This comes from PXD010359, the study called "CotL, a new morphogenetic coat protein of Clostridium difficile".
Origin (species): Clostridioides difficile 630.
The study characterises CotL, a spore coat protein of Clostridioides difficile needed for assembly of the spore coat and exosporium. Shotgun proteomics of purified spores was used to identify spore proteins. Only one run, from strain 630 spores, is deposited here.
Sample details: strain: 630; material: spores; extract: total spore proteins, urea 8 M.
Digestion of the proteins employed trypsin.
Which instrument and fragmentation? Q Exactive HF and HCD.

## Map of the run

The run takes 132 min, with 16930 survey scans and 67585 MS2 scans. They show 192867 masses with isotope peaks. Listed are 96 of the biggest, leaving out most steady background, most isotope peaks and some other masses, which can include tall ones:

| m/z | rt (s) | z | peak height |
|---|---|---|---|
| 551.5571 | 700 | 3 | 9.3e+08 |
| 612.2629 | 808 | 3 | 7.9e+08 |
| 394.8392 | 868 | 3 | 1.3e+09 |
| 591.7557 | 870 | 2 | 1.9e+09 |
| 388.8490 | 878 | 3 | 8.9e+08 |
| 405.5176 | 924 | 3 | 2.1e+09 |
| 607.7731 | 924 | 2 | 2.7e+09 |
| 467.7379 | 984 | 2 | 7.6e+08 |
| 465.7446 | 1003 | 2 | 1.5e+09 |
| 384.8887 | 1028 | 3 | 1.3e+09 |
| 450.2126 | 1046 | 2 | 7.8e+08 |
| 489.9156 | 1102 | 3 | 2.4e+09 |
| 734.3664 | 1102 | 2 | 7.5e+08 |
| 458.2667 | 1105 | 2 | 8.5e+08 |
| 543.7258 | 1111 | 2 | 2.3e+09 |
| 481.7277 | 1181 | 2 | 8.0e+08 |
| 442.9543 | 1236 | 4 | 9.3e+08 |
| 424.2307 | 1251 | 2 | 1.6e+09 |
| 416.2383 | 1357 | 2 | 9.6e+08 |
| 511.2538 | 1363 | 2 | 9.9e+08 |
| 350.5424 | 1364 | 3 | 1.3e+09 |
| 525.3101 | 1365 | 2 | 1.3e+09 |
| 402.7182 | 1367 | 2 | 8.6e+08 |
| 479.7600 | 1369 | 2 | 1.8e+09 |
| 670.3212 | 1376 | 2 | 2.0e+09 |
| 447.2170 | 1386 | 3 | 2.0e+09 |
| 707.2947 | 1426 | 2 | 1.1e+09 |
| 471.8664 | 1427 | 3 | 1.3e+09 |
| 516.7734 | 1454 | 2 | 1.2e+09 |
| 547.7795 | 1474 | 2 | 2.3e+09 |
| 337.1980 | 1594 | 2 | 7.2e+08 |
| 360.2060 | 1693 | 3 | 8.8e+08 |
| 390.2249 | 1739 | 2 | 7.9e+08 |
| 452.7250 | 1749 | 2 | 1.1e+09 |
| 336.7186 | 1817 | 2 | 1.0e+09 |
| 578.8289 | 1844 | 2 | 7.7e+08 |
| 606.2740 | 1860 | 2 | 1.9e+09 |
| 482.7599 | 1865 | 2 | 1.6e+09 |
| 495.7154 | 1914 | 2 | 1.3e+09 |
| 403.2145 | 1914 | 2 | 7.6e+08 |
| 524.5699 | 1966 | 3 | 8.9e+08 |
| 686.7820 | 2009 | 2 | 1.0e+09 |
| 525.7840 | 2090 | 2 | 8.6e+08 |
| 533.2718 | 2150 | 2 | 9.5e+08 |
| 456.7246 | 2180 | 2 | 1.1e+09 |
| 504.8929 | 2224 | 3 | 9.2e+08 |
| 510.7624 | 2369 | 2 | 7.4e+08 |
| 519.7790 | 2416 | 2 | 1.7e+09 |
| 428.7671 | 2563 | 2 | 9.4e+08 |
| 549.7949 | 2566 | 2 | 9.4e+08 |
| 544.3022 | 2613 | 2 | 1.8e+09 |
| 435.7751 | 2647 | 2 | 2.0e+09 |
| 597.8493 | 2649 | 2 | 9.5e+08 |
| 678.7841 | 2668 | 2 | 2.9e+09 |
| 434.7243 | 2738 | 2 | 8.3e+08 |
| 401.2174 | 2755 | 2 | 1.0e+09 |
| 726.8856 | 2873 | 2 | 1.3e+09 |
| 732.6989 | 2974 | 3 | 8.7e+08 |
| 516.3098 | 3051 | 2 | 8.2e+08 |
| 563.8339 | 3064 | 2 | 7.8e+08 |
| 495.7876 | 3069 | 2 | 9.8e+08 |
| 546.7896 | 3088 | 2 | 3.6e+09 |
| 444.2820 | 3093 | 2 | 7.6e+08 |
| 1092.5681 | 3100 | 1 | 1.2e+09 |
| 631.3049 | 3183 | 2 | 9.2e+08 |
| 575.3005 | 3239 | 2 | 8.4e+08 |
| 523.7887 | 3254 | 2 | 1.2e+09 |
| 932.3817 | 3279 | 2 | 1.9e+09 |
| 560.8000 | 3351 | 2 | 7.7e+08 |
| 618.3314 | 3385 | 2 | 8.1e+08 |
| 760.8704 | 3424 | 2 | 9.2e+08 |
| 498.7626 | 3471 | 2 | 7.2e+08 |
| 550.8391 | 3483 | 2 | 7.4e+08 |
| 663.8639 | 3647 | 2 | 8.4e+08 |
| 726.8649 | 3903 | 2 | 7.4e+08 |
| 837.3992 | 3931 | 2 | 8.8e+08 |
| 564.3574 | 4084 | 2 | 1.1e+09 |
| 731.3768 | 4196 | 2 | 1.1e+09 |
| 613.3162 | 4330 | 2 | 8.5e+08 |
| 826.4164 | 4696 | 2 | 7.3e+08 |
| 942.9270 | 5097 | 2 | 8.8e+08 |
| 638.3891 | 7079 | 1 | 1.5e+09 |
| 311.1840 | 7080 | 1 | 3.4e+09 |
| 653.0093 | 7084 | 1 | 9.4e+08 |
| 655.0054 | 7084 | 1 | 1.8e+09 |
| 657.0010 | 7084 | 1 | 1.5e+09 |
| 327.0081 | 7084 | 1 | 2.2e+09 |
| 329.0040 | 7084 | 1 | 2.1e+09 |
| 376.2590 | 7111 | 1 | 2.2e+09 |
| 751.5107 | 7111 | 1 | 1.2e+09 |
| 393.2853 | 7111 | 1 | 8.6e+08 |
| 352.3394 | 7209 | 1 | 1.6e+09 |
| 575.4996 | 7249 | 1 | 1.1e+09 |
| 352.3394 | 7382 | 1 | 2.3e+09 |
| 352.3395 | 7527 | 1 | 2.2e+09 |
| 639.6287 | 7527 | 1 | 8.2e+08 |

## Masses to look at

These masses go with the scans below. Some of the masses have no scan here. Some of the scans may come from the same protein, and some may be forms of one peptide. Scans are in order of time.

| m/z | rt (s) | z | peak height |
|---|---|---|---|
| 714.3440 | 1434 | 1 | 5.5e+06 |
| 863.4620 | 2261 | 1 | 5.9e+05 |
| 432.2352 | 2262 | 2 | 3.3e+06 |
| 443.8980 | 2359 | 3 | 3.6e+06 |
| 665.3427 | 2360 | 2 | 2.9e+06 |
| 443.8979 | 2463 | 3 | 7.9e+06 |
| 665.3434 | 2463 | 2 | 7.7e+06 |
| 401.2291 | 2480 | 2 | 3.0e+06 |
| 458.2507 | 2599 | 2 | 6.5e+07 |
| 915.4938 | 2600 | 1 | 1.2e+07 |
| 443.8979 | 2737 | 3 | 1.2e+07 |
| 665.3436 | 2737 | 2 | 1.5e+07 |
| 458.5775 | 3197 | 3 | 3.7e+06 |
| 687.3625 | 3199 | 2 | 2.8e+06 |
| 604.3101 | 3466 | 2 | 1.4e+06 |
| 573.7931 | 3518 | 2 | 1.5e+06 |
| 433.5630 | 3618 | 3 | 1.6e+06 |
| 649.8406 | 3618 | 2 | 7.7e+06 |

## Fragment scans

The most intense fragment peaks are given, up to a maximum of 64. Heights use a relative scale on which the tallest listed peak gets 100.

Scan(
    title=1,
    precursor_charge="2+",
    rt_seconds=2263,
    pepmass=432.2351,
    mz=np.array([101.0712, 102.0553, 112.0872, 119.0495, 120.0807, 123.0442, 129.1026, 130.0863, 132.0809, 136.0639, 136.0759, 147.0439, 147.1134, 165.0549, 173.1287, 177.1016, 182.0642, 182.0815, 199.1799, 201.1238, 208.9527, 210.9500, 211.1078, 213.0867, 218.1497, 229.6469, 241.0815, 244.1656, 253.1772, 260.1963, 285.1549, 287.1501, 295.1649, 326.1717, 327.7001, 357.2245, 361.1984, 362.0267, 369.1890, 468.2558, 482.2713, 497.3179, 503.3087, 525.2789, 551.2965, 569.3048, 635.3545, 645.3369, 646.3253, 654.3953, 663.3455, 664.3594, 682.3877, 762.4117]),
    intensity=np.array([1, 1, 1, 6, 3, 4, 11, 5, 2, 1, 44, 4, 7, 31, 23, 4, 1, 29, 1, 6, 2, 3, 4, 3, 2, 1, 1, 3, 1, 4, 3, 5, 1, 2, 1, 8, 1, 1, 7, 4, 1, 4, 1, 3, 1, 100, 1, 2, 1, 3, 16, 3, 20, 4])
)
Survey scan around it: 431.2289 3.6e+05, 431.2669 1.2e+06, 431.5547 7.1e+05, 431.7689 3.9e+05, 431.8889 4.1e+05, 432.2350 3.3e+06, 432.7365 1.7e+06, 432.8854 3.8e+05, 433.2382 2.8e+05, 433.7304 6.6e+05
Peptide: TVRPDLY [high]
Labelled peaks: 569.30 = b5; 136.08 = imm Y; 182.08 = y1; 173.13 = a2; 682.39 = b6; 663.35 = y5; 357.22 = b3; 369.19 = int. RPD; 201.12 = b2; 762.41 = y6; 468.26 = int. VRPD; 654.40 = a6; 213.09 = int. PD; 285.15 = b5²⁺; 645.34 = y5-H2O; 326.17 = int. PDL; 646.33 = y5-NH3; 112.09 = imm R-NH3; 295.16 = y2; 482.27 = int. RPDL; 551.30 = b5-H2O

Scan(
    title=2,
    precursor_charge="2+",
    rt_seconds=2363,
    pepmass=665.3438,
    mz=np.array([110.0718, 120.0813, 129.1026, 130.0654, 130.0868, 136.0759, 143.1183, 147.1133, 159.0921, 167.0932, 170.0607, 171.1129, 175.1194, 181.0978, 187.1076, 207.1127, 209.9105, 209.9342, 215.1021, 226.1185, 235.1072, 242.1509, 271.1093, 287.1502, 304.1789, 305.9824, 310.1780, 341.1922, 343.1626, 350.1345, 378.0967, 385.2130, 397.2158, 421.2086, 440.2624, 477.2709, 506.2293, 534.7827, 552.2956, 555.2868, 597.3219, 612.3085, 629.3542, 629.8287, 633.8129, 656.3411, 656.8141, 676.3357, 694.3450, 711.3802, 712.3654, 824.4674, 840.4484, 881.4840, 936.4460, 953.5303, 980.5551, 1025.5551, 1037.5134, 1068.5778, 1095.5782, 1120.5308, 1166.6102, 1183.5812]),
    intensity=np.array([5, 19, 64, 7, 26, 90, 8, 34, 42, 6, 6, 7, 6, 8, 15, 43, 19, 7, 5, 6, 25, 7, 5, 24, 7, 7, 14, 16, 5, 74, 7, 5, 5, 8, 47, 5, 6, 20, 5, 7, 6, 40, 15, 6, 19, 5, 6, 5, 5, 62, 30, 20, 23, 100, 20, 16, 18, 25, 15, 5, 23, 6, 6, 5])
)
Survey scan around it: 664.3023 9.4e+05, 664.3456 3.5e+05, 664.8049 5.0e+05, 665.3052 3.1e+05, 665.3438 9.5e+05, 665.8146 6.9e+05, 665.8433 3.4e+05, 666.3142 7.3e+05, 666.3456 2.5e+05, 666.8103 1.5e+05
Peptide: YADVGIVGDVH[Carbamidomethyl]K [high]
Labelled peaks: 881.48 = y8; 136.08 = imm Y; 350.13 = b3; 129.10 = y1-H2O; 711.38 = y6; 440.26 = y3; 207.11 = a2; 612.31 = y5; 147.11 = y1; 130.09 = y1-NH3; 235.11 = b2; 1095.58 = y10; 824.47 = y7; 980.56 = y9; 341.19 = y2; 187.11 = int. DV-CO; 143.12 = int. GI-CO; 171.11 = int. GI; 555.29 = y4; 506.23 = b5; 1166.61 = y11; 656.34 = p-H2O²⁺; 694.35 = y6-NH3; 1183.58 = b11; 110.07 = imm H; 215.10 = int. DV; 343.16 = int. ADVG

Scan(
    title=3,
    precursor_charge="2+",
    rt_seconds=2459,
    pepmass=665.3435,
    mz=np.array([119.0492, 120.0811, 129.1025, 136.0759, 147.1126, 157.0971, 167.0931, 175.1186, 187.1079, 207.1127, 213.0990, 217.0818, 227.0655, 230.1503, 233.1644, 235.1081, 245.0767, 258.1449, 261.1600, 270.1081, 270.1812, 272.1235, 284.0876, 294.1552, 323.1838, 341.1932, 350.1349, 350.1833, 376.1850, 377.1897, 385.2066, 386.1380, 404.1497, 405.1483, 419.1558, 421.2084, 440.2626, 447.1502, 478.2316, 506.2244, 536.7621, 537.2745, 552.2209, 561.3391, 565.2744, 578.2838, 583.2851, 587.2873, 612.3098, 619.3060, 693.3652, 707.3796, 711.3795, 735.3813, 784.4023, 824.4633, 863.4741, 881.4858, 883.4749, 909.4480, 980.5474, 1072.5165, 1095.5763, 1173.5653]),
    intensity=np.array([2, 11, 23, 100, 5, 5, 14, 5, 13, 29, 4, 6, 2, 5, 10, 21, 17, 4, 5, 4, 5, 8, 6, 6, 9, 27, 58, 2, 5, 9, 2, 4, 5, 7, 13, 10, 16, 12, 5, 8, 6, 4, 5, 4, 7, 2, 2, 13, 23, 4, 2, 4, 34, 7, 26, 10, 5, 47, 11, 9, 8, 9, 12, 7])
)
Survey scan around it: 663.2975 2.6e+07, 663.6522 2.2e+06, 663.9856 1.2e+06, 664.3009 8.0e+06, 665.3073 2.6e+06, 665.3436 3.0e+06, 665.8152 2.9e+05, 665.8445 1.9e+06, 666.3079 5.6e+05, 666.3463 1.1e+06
Same precursor as scan 2, but 2 min later. Shared peaks include scan 2's y2, y3, y5, y6, y7, y8, y9 and y10.
Peptide: YADVGIVGDVH[Carbamidomethyl]K [high]
Labelled peaks: 136.08 = imm Y; 350.13 = b3; 881.49 = y8; 711.38 = y6; 207.11 = a2; 341.19 = y2; 129.10 = y1-H2O; 612.31 = y5; 235.11 = b2; 440.26 = y3; 1095.58 = y10; 824.46 = y7; 323.18 = y2-H2O; 272.12 = int. DVG; 506.22 = b5; 980.55 = y9; 294.16 = int. VH[Carbamidomethyl]; 147.11 = y1; 863.47 = y8-H2O; 478.23 = a5; 157.10 = int. VG; 270.18 = int. VGI; 537.27 = y4-H2O; 619.31 = b6; 583.29 = b11-H2O²⁺; 693.37 = y6-H2O; 385.21 = int. DVGI

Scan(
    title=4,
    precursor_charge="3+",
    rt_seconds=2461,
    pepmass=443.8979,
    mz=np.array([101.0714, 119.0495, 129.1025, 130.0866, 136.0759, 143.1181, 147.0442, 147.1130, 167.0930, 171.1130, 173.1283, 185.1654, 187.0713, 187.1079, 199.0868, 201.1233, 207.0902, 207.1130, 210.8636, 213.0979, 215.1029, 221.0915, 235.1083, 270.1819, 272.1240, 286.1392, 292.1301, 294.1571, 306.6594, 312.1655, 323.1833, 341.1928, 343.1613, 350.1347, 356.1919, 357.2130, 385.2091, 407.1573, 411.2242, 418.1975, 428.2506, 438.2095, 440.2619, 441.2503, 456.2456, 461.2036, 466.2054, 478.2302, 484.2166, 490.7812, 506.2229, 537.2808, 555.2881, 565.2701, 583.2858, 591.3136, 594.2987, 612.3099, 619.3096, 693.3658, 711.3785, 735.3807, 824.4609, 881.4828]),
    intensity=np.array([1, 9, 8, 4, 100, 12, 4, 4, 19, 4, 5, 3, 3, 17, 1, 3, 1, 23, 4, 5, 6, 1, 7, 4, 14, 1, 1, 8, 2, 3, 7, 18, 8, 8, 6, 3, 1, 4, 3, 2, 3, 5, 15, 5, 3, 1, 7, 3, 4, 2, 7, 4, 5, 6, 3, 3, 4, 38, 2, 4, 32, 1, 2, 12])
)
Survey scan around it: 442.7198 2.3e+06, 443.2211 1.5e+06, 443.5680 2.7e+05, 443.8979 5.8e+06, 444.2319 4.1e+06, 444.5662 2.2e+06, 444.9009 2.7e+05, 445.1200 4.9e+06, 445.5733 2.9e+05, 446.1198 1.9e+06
The same neutral mass as scan 3, at another charge and at about the same time. Shared peaks include scan 3's b6, y1, y2, y3, y5, y6, y7 and y8.
Peptide: YADVGIVGDVH[Carbamidomethyl]K [high]
Labelled peaks: 136.08 = imm Y; 612.31 = y5; 711.38 = y6; 207.11 = a2; 341.19 = y2; 187.11 = int. DV-CO; 440.26 = y3; 272.12 = int. DVG; 881.48 = y8; 143.12 = int. GI-CO; 129.10 = y1-H2O; 343.16 = int. ADVG; 294.16 = int. VH[Carbamidomethyl]; 350.13 = b3; 323.18 = y2-H2O; 506.22 = b5; 466.21 = int. GDVH[Carbamidomethyl]; 235.11 = b2; 356.19 = y6²⁺; 215.10 = int. DV; 555.29 = y4; 441.25 = y8²⁺; 537.28 = y4-H2O; 130.09 = y1-NH3; 594.30 = y5-H2O; 147.11 = y1; 693.37 = y6-H2O; 171.11 = int. GI; 270.18 = int. VGI; 583.29 = b11-H2O²⁺; 187.07 = int. AD; 478.23 = a5; 591.31 = a6; 306.66 = y5²⁺; 619.31 = b6; 490.78 = y9²⁺; 824.46 = y7; 286.14 = int. ADV; 385.21 = int. DVGI

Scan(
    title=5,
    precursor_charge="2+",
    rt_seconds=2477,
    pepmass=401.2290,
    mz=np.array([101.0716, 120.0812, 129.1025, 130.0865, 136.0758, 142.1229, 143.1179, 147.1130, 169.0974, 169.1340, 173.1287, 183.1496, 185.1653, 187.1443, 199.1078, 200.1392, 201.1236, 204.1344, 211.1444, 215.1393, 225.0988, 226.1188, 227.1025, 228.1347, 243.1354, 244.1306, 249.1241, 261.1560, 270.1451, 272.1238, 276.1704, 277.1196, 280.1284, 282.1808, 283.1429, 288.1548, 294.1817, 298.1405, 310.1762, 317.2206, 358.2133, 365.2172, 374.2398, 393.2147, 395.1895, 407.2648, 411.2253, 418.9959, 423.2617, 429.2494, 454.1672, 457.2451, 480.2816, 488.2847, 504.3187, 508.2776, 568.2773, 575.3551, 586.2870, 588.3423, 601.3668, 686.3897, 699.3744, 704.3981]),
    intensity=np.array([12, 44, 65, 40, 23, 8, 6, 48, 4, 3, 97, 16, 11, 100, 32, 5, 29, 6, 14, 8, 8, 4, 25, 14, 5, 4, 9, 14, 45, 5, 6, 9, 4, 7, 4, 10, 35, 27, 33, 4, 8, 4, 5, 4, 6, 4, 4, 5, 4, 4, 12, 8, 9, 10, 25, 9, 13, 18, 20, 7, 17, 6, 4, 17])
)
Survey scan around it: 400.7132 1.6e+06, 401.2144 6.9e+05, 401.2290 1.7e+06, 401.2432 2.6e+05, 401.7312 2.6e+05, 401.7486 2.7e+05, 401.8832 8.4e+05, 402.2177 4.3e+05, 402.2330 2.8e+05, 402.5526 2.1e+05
Peptide: PEAPIFK [very high]
Labelled peaks: 129.10 = y1-H2O; 147.11 = y1; 270.15 = a3; 120.08 = imm F; 130.09 = y1-NH3; 294.18 = y2; 199.11 = a2; 298.14 = b3; 504.32 = y4; 227.10 = b2; 575.36 = y5; 704.40 = y6; 508.28 = b5; 480.28 = a5; 358.21 = int. PIF; 282.18 = int. API; 395.19 = b4; 686.39 = y6-H2O; 276.17 = y2-H2O; 407.26 = y3; 411.23 = int. EAPI; 280.13 = b3-H2O; 429.25 = int. APIF

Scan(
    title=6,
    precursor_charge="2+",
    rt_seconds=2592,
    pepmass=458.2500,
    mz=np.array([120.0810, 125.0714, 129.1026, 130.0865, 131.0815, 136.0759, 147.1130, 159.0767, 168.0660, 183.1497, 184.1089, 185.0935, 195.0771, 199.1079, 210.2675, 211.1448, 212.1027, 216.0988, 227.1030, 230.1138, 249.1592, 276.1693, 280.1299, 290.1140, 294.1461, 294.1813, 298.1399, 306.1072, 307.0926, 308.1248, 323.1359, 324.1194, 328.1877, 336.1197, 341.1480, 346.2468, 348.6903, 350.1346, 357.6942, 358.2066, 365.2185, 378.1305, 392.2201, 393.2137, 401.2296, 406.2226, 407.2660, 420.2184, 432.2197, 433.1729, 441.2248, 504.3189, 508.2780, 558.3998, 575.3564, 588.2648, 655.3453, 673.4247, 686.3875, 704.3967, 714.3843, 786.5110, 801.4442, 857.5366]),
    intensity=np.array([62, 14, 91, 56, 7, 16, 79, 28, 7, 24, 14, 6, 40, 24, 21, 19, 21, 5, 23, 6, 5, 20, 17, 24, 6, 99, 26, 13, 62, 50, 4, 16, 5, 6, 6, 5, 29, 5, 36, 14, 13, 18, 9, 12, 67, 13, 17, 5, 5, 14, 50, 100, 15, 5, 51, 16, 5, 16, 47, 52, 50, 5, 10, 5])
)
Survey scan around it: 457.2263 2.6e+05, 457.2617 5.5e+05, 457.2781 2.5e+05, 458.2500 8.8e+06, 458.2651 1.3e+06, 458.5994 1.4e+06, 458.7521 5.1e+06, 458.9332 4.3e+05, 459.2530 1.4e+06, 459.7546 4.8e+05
Relative to scan 5, this peptide measures about 114.04 Da heavier. Shared peaks include that scan's y1, y2, y3, y4, y5 and y6. Moved by the same mass: that scan's b2 to 341.15 (b3 here).
Peptide: NPEAPIFK [very high]
Labelled peaks: 504.32 = y4; 294.18 = y2; 129.10 = y1-H2O; 147.11 = y1; 401.23 = y7²⁺; 120.08 = imm F; 130.09 = y1-NH3; 704.40 = y6; 575.36 = y5; 686.39 = y6-H2O; 195.08 = b2-NH3; 298.14 = int. PEA; 199.11 = int. PE-CO; 183.15 = int. PI-CO; 227.10 = int. PE; 212.10 = b2; 276.17 = y2-H2O; 211.14 = int. PI; 407.27 = y3; 280.13 = int. PEA-H2O; 324.12 = b3-NH3; 508.28 = int. PEAPI; 184.11 = a2; 801.44 = y7; 392.22 = y7-H2O²⁺; 341.15 = b3; 655.35 = int. PEAPIF; 323.14 = b3-H2O
Likely interfering peptide: TGAASGAAIDVLAKK/3 at m/z 458.27, with 159.08 = b2; 230.11 = b3; 346.25 = y3; 558.40 = y5; 673.42 = y6; 786.51 = y7

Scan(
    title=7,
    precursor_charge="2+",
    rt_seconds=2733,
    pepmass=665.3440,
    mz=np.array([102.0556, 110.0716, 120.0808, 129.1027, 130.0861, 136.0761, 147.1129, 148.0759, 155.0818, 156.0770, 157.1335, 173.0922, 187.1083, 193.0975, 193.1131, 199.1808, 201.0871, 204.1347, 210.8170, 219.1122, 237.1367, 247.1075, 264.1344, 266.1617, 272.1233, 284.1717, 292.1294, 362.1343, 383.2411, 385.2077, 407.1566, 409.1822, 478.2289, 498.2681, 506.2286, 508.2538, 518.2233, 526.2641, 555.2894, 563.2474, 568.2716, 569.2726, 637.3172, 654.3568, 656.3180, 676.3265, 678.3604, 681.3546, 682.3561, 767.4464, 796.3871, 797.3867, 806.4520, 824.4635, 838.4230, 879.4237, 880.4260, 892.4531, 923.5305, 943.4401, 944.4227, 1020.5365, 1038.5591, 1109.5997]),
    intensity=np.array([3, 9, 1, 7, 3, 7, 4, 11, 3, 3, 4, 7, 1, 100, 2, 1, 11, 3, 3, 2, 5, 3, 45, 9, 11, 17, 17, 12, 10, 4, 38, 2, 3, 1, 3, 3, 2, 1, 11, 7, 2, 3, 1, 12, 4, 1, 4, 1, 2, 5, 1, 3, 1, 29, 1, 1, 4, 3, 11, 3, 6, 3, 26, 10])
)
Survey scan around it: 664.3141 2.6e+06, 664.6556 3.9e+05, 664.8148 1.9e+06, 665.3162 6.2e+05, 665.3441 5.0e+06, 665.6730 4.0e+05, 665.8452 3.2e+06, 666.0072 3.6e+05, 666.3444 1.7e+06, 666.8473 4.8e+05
Peptide: [Carbamidomethyl]-YADVGIVGDVHK [high]
Labelled peaks: 193.10 = a1; 264.13 = a2; 407.16 = b3; 824.46 = y8; 1038.56 = y10; 284.17 = y2; 292.13 = b2; 654.36 = y6; 555.29 = y5; 272.12 = int. DVG; 923.53 = y9; 1109.60 = y11; 383.24 = y3; 110.07 = imm H; 266.16 = y2-H2O; 563.25 = b5; 129.10 = y1-H2O; 136.08 = imm Y; 237.14 = int. VH; 767.45 = y7; 385.21 = int. DVGI; 147.11 = y1; 478.23 = a4; 130.09 = y1-NH3; 506.23 = b4; 409.18 = int. GDVH; 806.45 = y8-H2O; 676.33 = b6; 498.27 = y4

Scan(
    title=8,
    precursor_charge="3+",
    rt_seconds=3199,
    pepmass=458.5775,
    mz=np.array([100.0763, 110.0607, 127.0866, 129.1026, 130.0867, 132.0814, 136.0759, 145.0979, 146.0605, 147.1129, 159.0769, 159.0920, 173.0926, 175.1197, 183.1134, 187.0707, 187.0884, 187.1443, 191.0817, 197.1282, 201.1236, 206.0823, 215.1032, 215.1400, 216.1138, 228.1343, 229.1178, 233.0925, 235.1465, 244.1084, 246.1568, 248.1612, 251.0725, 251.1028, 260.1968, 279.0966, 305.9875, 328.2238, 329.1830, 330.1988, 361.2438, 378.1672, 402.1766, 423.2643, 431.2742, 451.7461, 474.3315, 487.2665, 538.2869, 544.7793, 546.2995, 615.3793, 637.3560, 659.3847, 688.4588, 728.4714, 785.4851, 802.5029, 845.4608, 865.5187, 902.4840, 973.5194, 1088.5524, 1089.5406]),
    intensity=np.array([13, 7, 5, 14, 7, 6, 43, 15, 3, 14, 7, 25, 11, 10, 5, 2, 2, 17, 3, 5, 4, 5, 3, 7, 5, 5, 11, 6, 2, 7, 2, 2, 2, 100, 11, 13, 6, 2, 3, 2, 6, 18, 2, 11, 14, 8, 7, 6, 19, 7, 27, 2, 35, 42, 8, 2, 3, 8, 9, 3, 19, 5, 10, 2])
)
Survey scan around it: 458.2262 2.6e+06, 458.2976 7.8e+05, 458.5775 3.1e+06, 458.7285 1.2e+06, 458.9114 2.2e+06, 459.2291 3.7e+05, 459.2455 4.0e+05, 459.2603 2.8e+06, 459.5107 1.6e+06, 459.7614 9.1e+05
Peptide: ATIDAGWLDK[Carbamidomethyl]AR [high]
Labelled peaks: 659.38 = y5; 546.30 = y4; 159.09 = imm W; 902.48 = y7; 145.10 = a2; 431.27 = y3; 173.09 = b2; 1088.55 = y9; 175.12 = y1; 845.46 = y6; 451.75 = y7²⁺; 544.78 = y9²⁺; 487.27 = y8²⁺; 973.52 = y8; 246.16 = y2; 330.20 = y5²⁺

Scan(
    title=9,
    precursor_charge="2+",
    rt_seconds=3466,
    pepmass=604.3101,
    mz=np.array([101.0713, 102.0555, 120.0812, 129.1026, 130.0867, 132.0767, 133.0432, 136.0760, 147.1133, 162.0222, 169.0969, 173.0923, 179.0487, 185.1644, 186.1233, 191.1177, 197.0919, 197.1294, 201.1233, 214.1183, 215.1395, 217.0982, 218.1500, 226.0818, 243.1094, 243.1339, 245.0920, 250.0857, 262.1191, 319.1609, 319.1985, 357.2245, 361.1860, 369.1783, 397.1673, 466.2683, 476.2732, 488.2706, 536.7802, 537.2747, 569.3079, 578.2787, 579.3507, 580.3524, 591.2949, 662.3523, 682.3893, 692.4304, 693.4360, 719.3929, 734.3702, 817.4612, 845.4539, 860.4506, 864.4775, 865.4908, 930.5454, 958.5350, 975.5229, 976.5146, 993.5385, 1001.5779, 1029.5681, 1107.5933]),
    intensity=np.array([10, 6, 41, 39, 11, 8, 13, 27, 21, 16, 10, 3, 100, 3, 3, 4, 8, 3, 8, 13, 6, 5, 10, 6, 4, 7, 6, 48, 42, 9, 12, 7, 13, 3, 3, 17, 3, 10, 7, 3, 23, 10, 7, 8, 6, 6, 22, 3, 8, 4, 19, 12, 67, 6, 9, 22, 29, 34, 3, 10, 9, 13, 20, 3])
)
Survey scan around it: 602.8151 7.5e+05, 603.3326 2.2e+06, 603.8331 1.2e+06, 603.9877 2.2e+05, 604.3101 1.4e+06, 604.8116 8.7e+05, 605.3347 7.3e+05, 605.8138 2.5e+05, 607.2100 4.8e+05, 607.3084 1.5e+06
Relative to scan 1, this peptide measures about 344.15 Da heavier. Shared peaks include scan 1's b2, b3, b5 and b6.
Peptide: TVRPDLYIAC[Carbamidomethyl] [very high]
Labelled peaks: 179.05 = y1; 845.45 = b7; 250.09 = y2; 958.54 = b8; 930.55 = a8; 136.08 = imm Y; 569.31 = b5; 682.39 = b6; 1029.57 = b9; 133.04 = imm C(cam); 1001.58 = a9; 817.46 = a7; 201.12 = b2; 357.22 = b3

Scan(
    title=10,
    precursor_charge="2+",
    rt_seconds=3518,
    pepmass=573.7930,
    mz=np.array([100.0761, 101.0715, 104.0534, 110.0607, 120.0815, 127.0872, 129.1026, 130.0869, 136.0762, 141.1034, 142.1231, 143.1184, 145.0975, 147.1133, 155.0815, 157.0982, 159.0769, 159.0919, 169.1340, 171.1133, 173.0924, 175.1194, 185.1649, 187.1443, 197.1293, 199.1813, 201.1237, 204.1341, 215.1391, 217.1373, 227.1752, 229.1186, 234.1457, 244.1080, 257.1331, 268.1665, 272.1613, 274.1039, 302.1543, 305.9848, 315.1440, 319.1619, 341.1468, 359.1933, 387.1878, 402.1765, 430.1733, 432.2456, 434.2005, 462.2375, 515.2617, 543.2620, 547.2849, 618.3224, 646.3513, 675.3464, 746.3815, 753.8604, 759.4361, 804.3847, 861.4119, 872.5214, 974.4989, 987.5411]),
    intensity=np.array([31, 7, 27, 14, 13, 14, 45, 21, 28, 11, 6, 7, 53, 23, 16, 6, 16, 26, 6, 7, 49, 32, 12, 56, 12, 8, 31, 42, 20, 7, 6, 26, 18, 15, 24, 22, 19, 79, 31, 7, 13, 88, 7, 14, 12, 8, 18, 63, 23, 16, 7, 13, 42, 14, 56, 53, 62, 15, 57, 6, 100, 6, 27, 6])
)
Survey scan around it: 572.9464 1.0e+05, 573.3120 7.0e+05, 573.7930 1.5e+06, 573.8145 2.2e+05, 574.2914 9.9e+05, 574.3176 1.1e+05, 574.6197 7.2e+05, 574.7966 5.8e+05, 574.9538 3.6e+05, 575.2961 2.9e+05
Compared with scan 8, this peptide measures about 227.14 Da lighter. Shared peaks include scan 8's b2. Moved by the same mass: scan 8's y4 to 319.16 (y2 here), y5 to 432.25 (y3 here), y6 to 618.32 (y4 here), y7 to 675.35 (y5 here), y8 to 746.38 (y6 here).
Peptide: ATIDAGWLD[Carbamidomethyl]K [moderate]
Labelled peaks: 861.41 = y7; 319.16 = y2; 432.25 = y3; 746.38 = y6; 675.35 = y5; 145.10 = a2; 173.09 = b2; 129.10 = y1-H2O; 974.50 = y8; 159.09 = imm W; 147.11 = y1; 268.17 = b3-H2O; 130.09 = y1-NH3; 430.17 = int. DAGW; 155.08 = b2-H2O; 618.32 = y4; 315.14 = int. AGW

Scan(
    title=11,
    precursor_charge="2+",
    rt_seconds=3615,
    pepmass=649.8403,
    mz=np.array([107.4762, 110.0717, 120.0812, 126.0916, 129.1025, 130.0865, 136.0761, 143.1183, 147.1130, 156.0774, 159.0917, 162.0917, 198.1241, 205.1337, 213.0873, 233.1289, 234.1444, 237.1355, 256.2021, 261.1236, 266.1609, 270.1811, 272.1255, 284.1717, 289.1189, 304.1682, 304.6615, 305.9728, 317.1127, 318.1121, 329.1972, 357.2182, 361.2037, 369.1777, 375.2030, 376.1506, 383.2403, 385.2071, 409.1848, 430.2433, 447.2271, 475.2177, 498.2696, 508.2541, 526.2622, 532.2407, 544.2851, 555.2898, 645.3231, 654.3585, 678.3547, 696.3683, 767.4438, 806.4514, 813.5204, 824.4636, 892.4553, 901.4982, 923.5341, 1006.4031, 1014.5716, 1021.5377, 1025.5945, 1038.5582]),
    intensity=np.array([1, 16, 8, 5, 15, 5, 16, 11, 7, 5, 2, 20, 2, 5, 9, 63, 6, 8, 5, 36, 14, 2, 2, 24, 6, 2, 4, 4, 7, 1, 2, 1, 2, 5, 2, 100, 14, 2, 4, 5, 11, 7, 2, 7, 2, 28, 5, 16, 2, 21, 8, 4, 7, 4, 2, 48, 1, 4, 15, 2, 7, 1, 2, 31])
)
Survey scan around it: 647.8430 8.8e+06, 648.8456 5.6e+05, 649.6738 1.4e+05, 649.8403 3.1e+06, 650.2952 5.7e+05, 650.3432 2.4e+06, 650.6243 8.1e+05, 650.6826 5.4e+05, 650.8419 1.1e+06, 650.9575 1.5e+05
Compared with scan 7, the neutral mass is about 31.01 Da lighter. Recurring here: that scan's y3, y4, y5, y6, y7, y8, y9 and y10. Moved by the same mass: scan 7's b2 to 261.12, b3 to 376.15, b4 to 475.22, b5 to 532.24, b6 to 645.32.
Peptide: [Delta:H(2)C(2)]-YADVGIVGDVHK [high]
Labelled peaks: 376.15 = b3; 233.13 = a2; 824.46 = y8; 261.12 = b2; 1038.56 = y10; 532.24 = b5; 284.17 = y2; 654.36 = y6; 162.09 = a1; 136.08 = imm Y; 110.07 = imm H; 555.29 = y5; 129.10 = y1-H2O; 923.53 = y9; 383.24 = y3; 266.16 = y2-H2O; 447.23 = a4; 237.14 = int. VH; 147.11 = y1; 475.22 = b4; 767.44 = y7; 130.09 = y1-NH3; 806.45 = y8-H2O; 409.18 = int. GDVH; 272.13 = int. DVG; 645.32 = b6; 385.21 = int. DVGI; 270.18 = int. VGI; 498.27 = y4; 1021.54 = y10-NH3

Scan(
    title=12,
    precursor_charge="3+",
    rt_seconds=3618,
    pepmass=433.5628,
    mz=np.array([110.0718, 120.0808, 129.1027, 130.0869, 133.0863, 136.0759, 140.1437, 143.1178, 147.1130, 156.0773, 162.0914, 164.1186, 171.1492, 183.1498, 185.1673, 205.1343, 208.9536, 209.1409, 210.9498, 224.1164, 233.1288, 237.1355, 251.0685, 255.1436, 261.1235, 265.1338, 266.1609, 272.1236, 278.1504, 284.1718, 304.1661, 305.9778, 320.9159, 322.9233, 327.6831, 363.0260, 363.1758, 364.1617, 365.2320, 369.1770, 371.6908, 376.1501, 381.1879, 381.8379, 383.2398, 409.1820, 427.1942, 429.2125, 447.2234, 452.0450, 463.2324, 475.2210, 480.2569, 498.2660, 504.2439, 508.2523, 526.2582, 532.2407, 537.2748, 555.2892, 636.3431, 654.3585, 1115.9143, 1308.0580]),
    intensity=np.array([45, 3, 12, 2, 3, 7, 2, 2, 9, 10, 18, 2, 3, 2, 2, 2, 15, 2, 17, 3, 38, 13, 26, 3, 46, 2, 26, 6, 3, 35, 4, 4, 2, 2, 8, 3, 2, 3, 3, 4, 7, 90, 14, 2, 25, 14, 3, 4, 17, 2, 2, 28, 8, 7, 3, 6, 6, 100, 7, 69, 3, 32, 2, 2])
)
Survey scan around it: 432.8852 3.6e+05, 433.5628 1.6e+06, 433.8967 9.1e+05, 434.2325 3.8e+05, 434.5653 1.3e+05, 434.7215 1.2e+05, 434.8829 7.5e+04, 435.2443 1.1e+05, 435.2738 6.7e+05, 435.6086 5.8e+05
Same neutral mass as scan 11, in a different charge state and at about the same time. The peaks in common include that scan's b4, b5, y1, y2, y3, y4, y5 and y6.
Peptide: [Delta:H(2)C(2)]-YADVGIVGDVHK [high]
Labelled peaks: 532.24 = b5; 376.15 = b3; 555.29 = y5; 261.12 = b2; 110.07 = imm H; 233.13 = a2; 284.17 = y2; 654.36 = y6; 475.22 = b4; 266.16 = y2-H2O; 383.24 = y3; 162.09 = a1; 447.22 = a4; 409.18 = int. GDVH; 237.14 = int. VH; 129.10 = y1-H2O; 147.11 = y1; 480.26 = y4-H2O; 327.68 = y6²⁺; 537.27 = y5-H2O; 498.27 = y4; 136.08 = imm Y; 272.12 = int. DVG; 365.23 = y3-H2O; 636.34 = y6-H2O; 504.24 = a5; 278.15 = y5²⁺; 130.09 = y1-NH3; 209.14 = int. VH-CO

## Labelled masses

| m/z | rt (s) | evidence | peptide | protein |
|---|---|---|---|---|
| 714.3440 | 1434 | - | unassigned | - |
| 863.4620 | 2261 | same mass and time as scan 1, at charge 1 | TVRPDLY | etfA3 |
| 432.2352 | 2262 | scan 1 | TVRPDLY | etfA3 |
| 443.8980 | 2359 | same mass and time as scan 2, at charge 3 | YADVGIVGDVH[Carbamidomethyl]K | etfA3 |
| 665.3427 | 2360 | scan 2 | YADVGIVGDVH[Carbamidomethyl]K | etfA3 |
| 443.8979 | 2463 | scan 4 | YADVGIVGDVH[Carbamidomethyl]K | etfA3 |
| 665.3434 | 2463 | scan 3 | YADVGIVGDVH[Carbamidomethyl]K | etfA3 |
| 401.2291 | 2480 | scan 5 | PEAPIFK | etfA3 |
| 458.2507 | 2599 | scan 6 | NPEAPIFK | etfA3 |
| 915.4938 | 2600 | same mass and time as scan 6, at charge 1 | NPEAPIFK | etfA3 |
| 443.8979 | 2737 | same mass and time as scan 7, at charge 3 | [Carbamidomethyl]-YADVGIVGDVHK | etfA3 |
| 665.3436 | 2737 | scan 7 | [Carbamidomethyl]-YADVGIVGDVHK | etfA3 |
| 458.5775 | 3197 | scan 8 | ATIDAGWLDK[Carbamidomethyl]AR | etfA3 |
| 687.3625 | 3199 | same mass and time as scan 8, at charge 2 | ATIDAGWLDK[Carbamidomethyl]AR | etfA3 |
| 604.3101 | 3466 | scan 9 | TVRPDLYIAC[Carbamidomethyl] | etfA3 |
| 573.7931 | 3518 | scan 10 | ATIDAGWLD[Carbamidomethyl]K (uncertain) | etfA3, if the peptide is right |
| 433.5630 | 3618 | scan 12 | [Delta:H(2)C(2)]-YADVGIVGDVHK | etfA3 |
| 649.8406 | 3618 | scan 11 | [Delta:H(2)C(2)]-YADVGIVGDVHK | etfA3 |

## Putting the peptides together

- Scans 1, 2, 3, 4, 5, 6, 7, 8, 9, 11 and 12: 6 peptides of Electron transfer flavoprotein subunit alpha (etfA3, Q18AQ5). These scans cover residues 244-255, 263-272 and 296-315 of its 336 residues. Scan 10 may belong here too.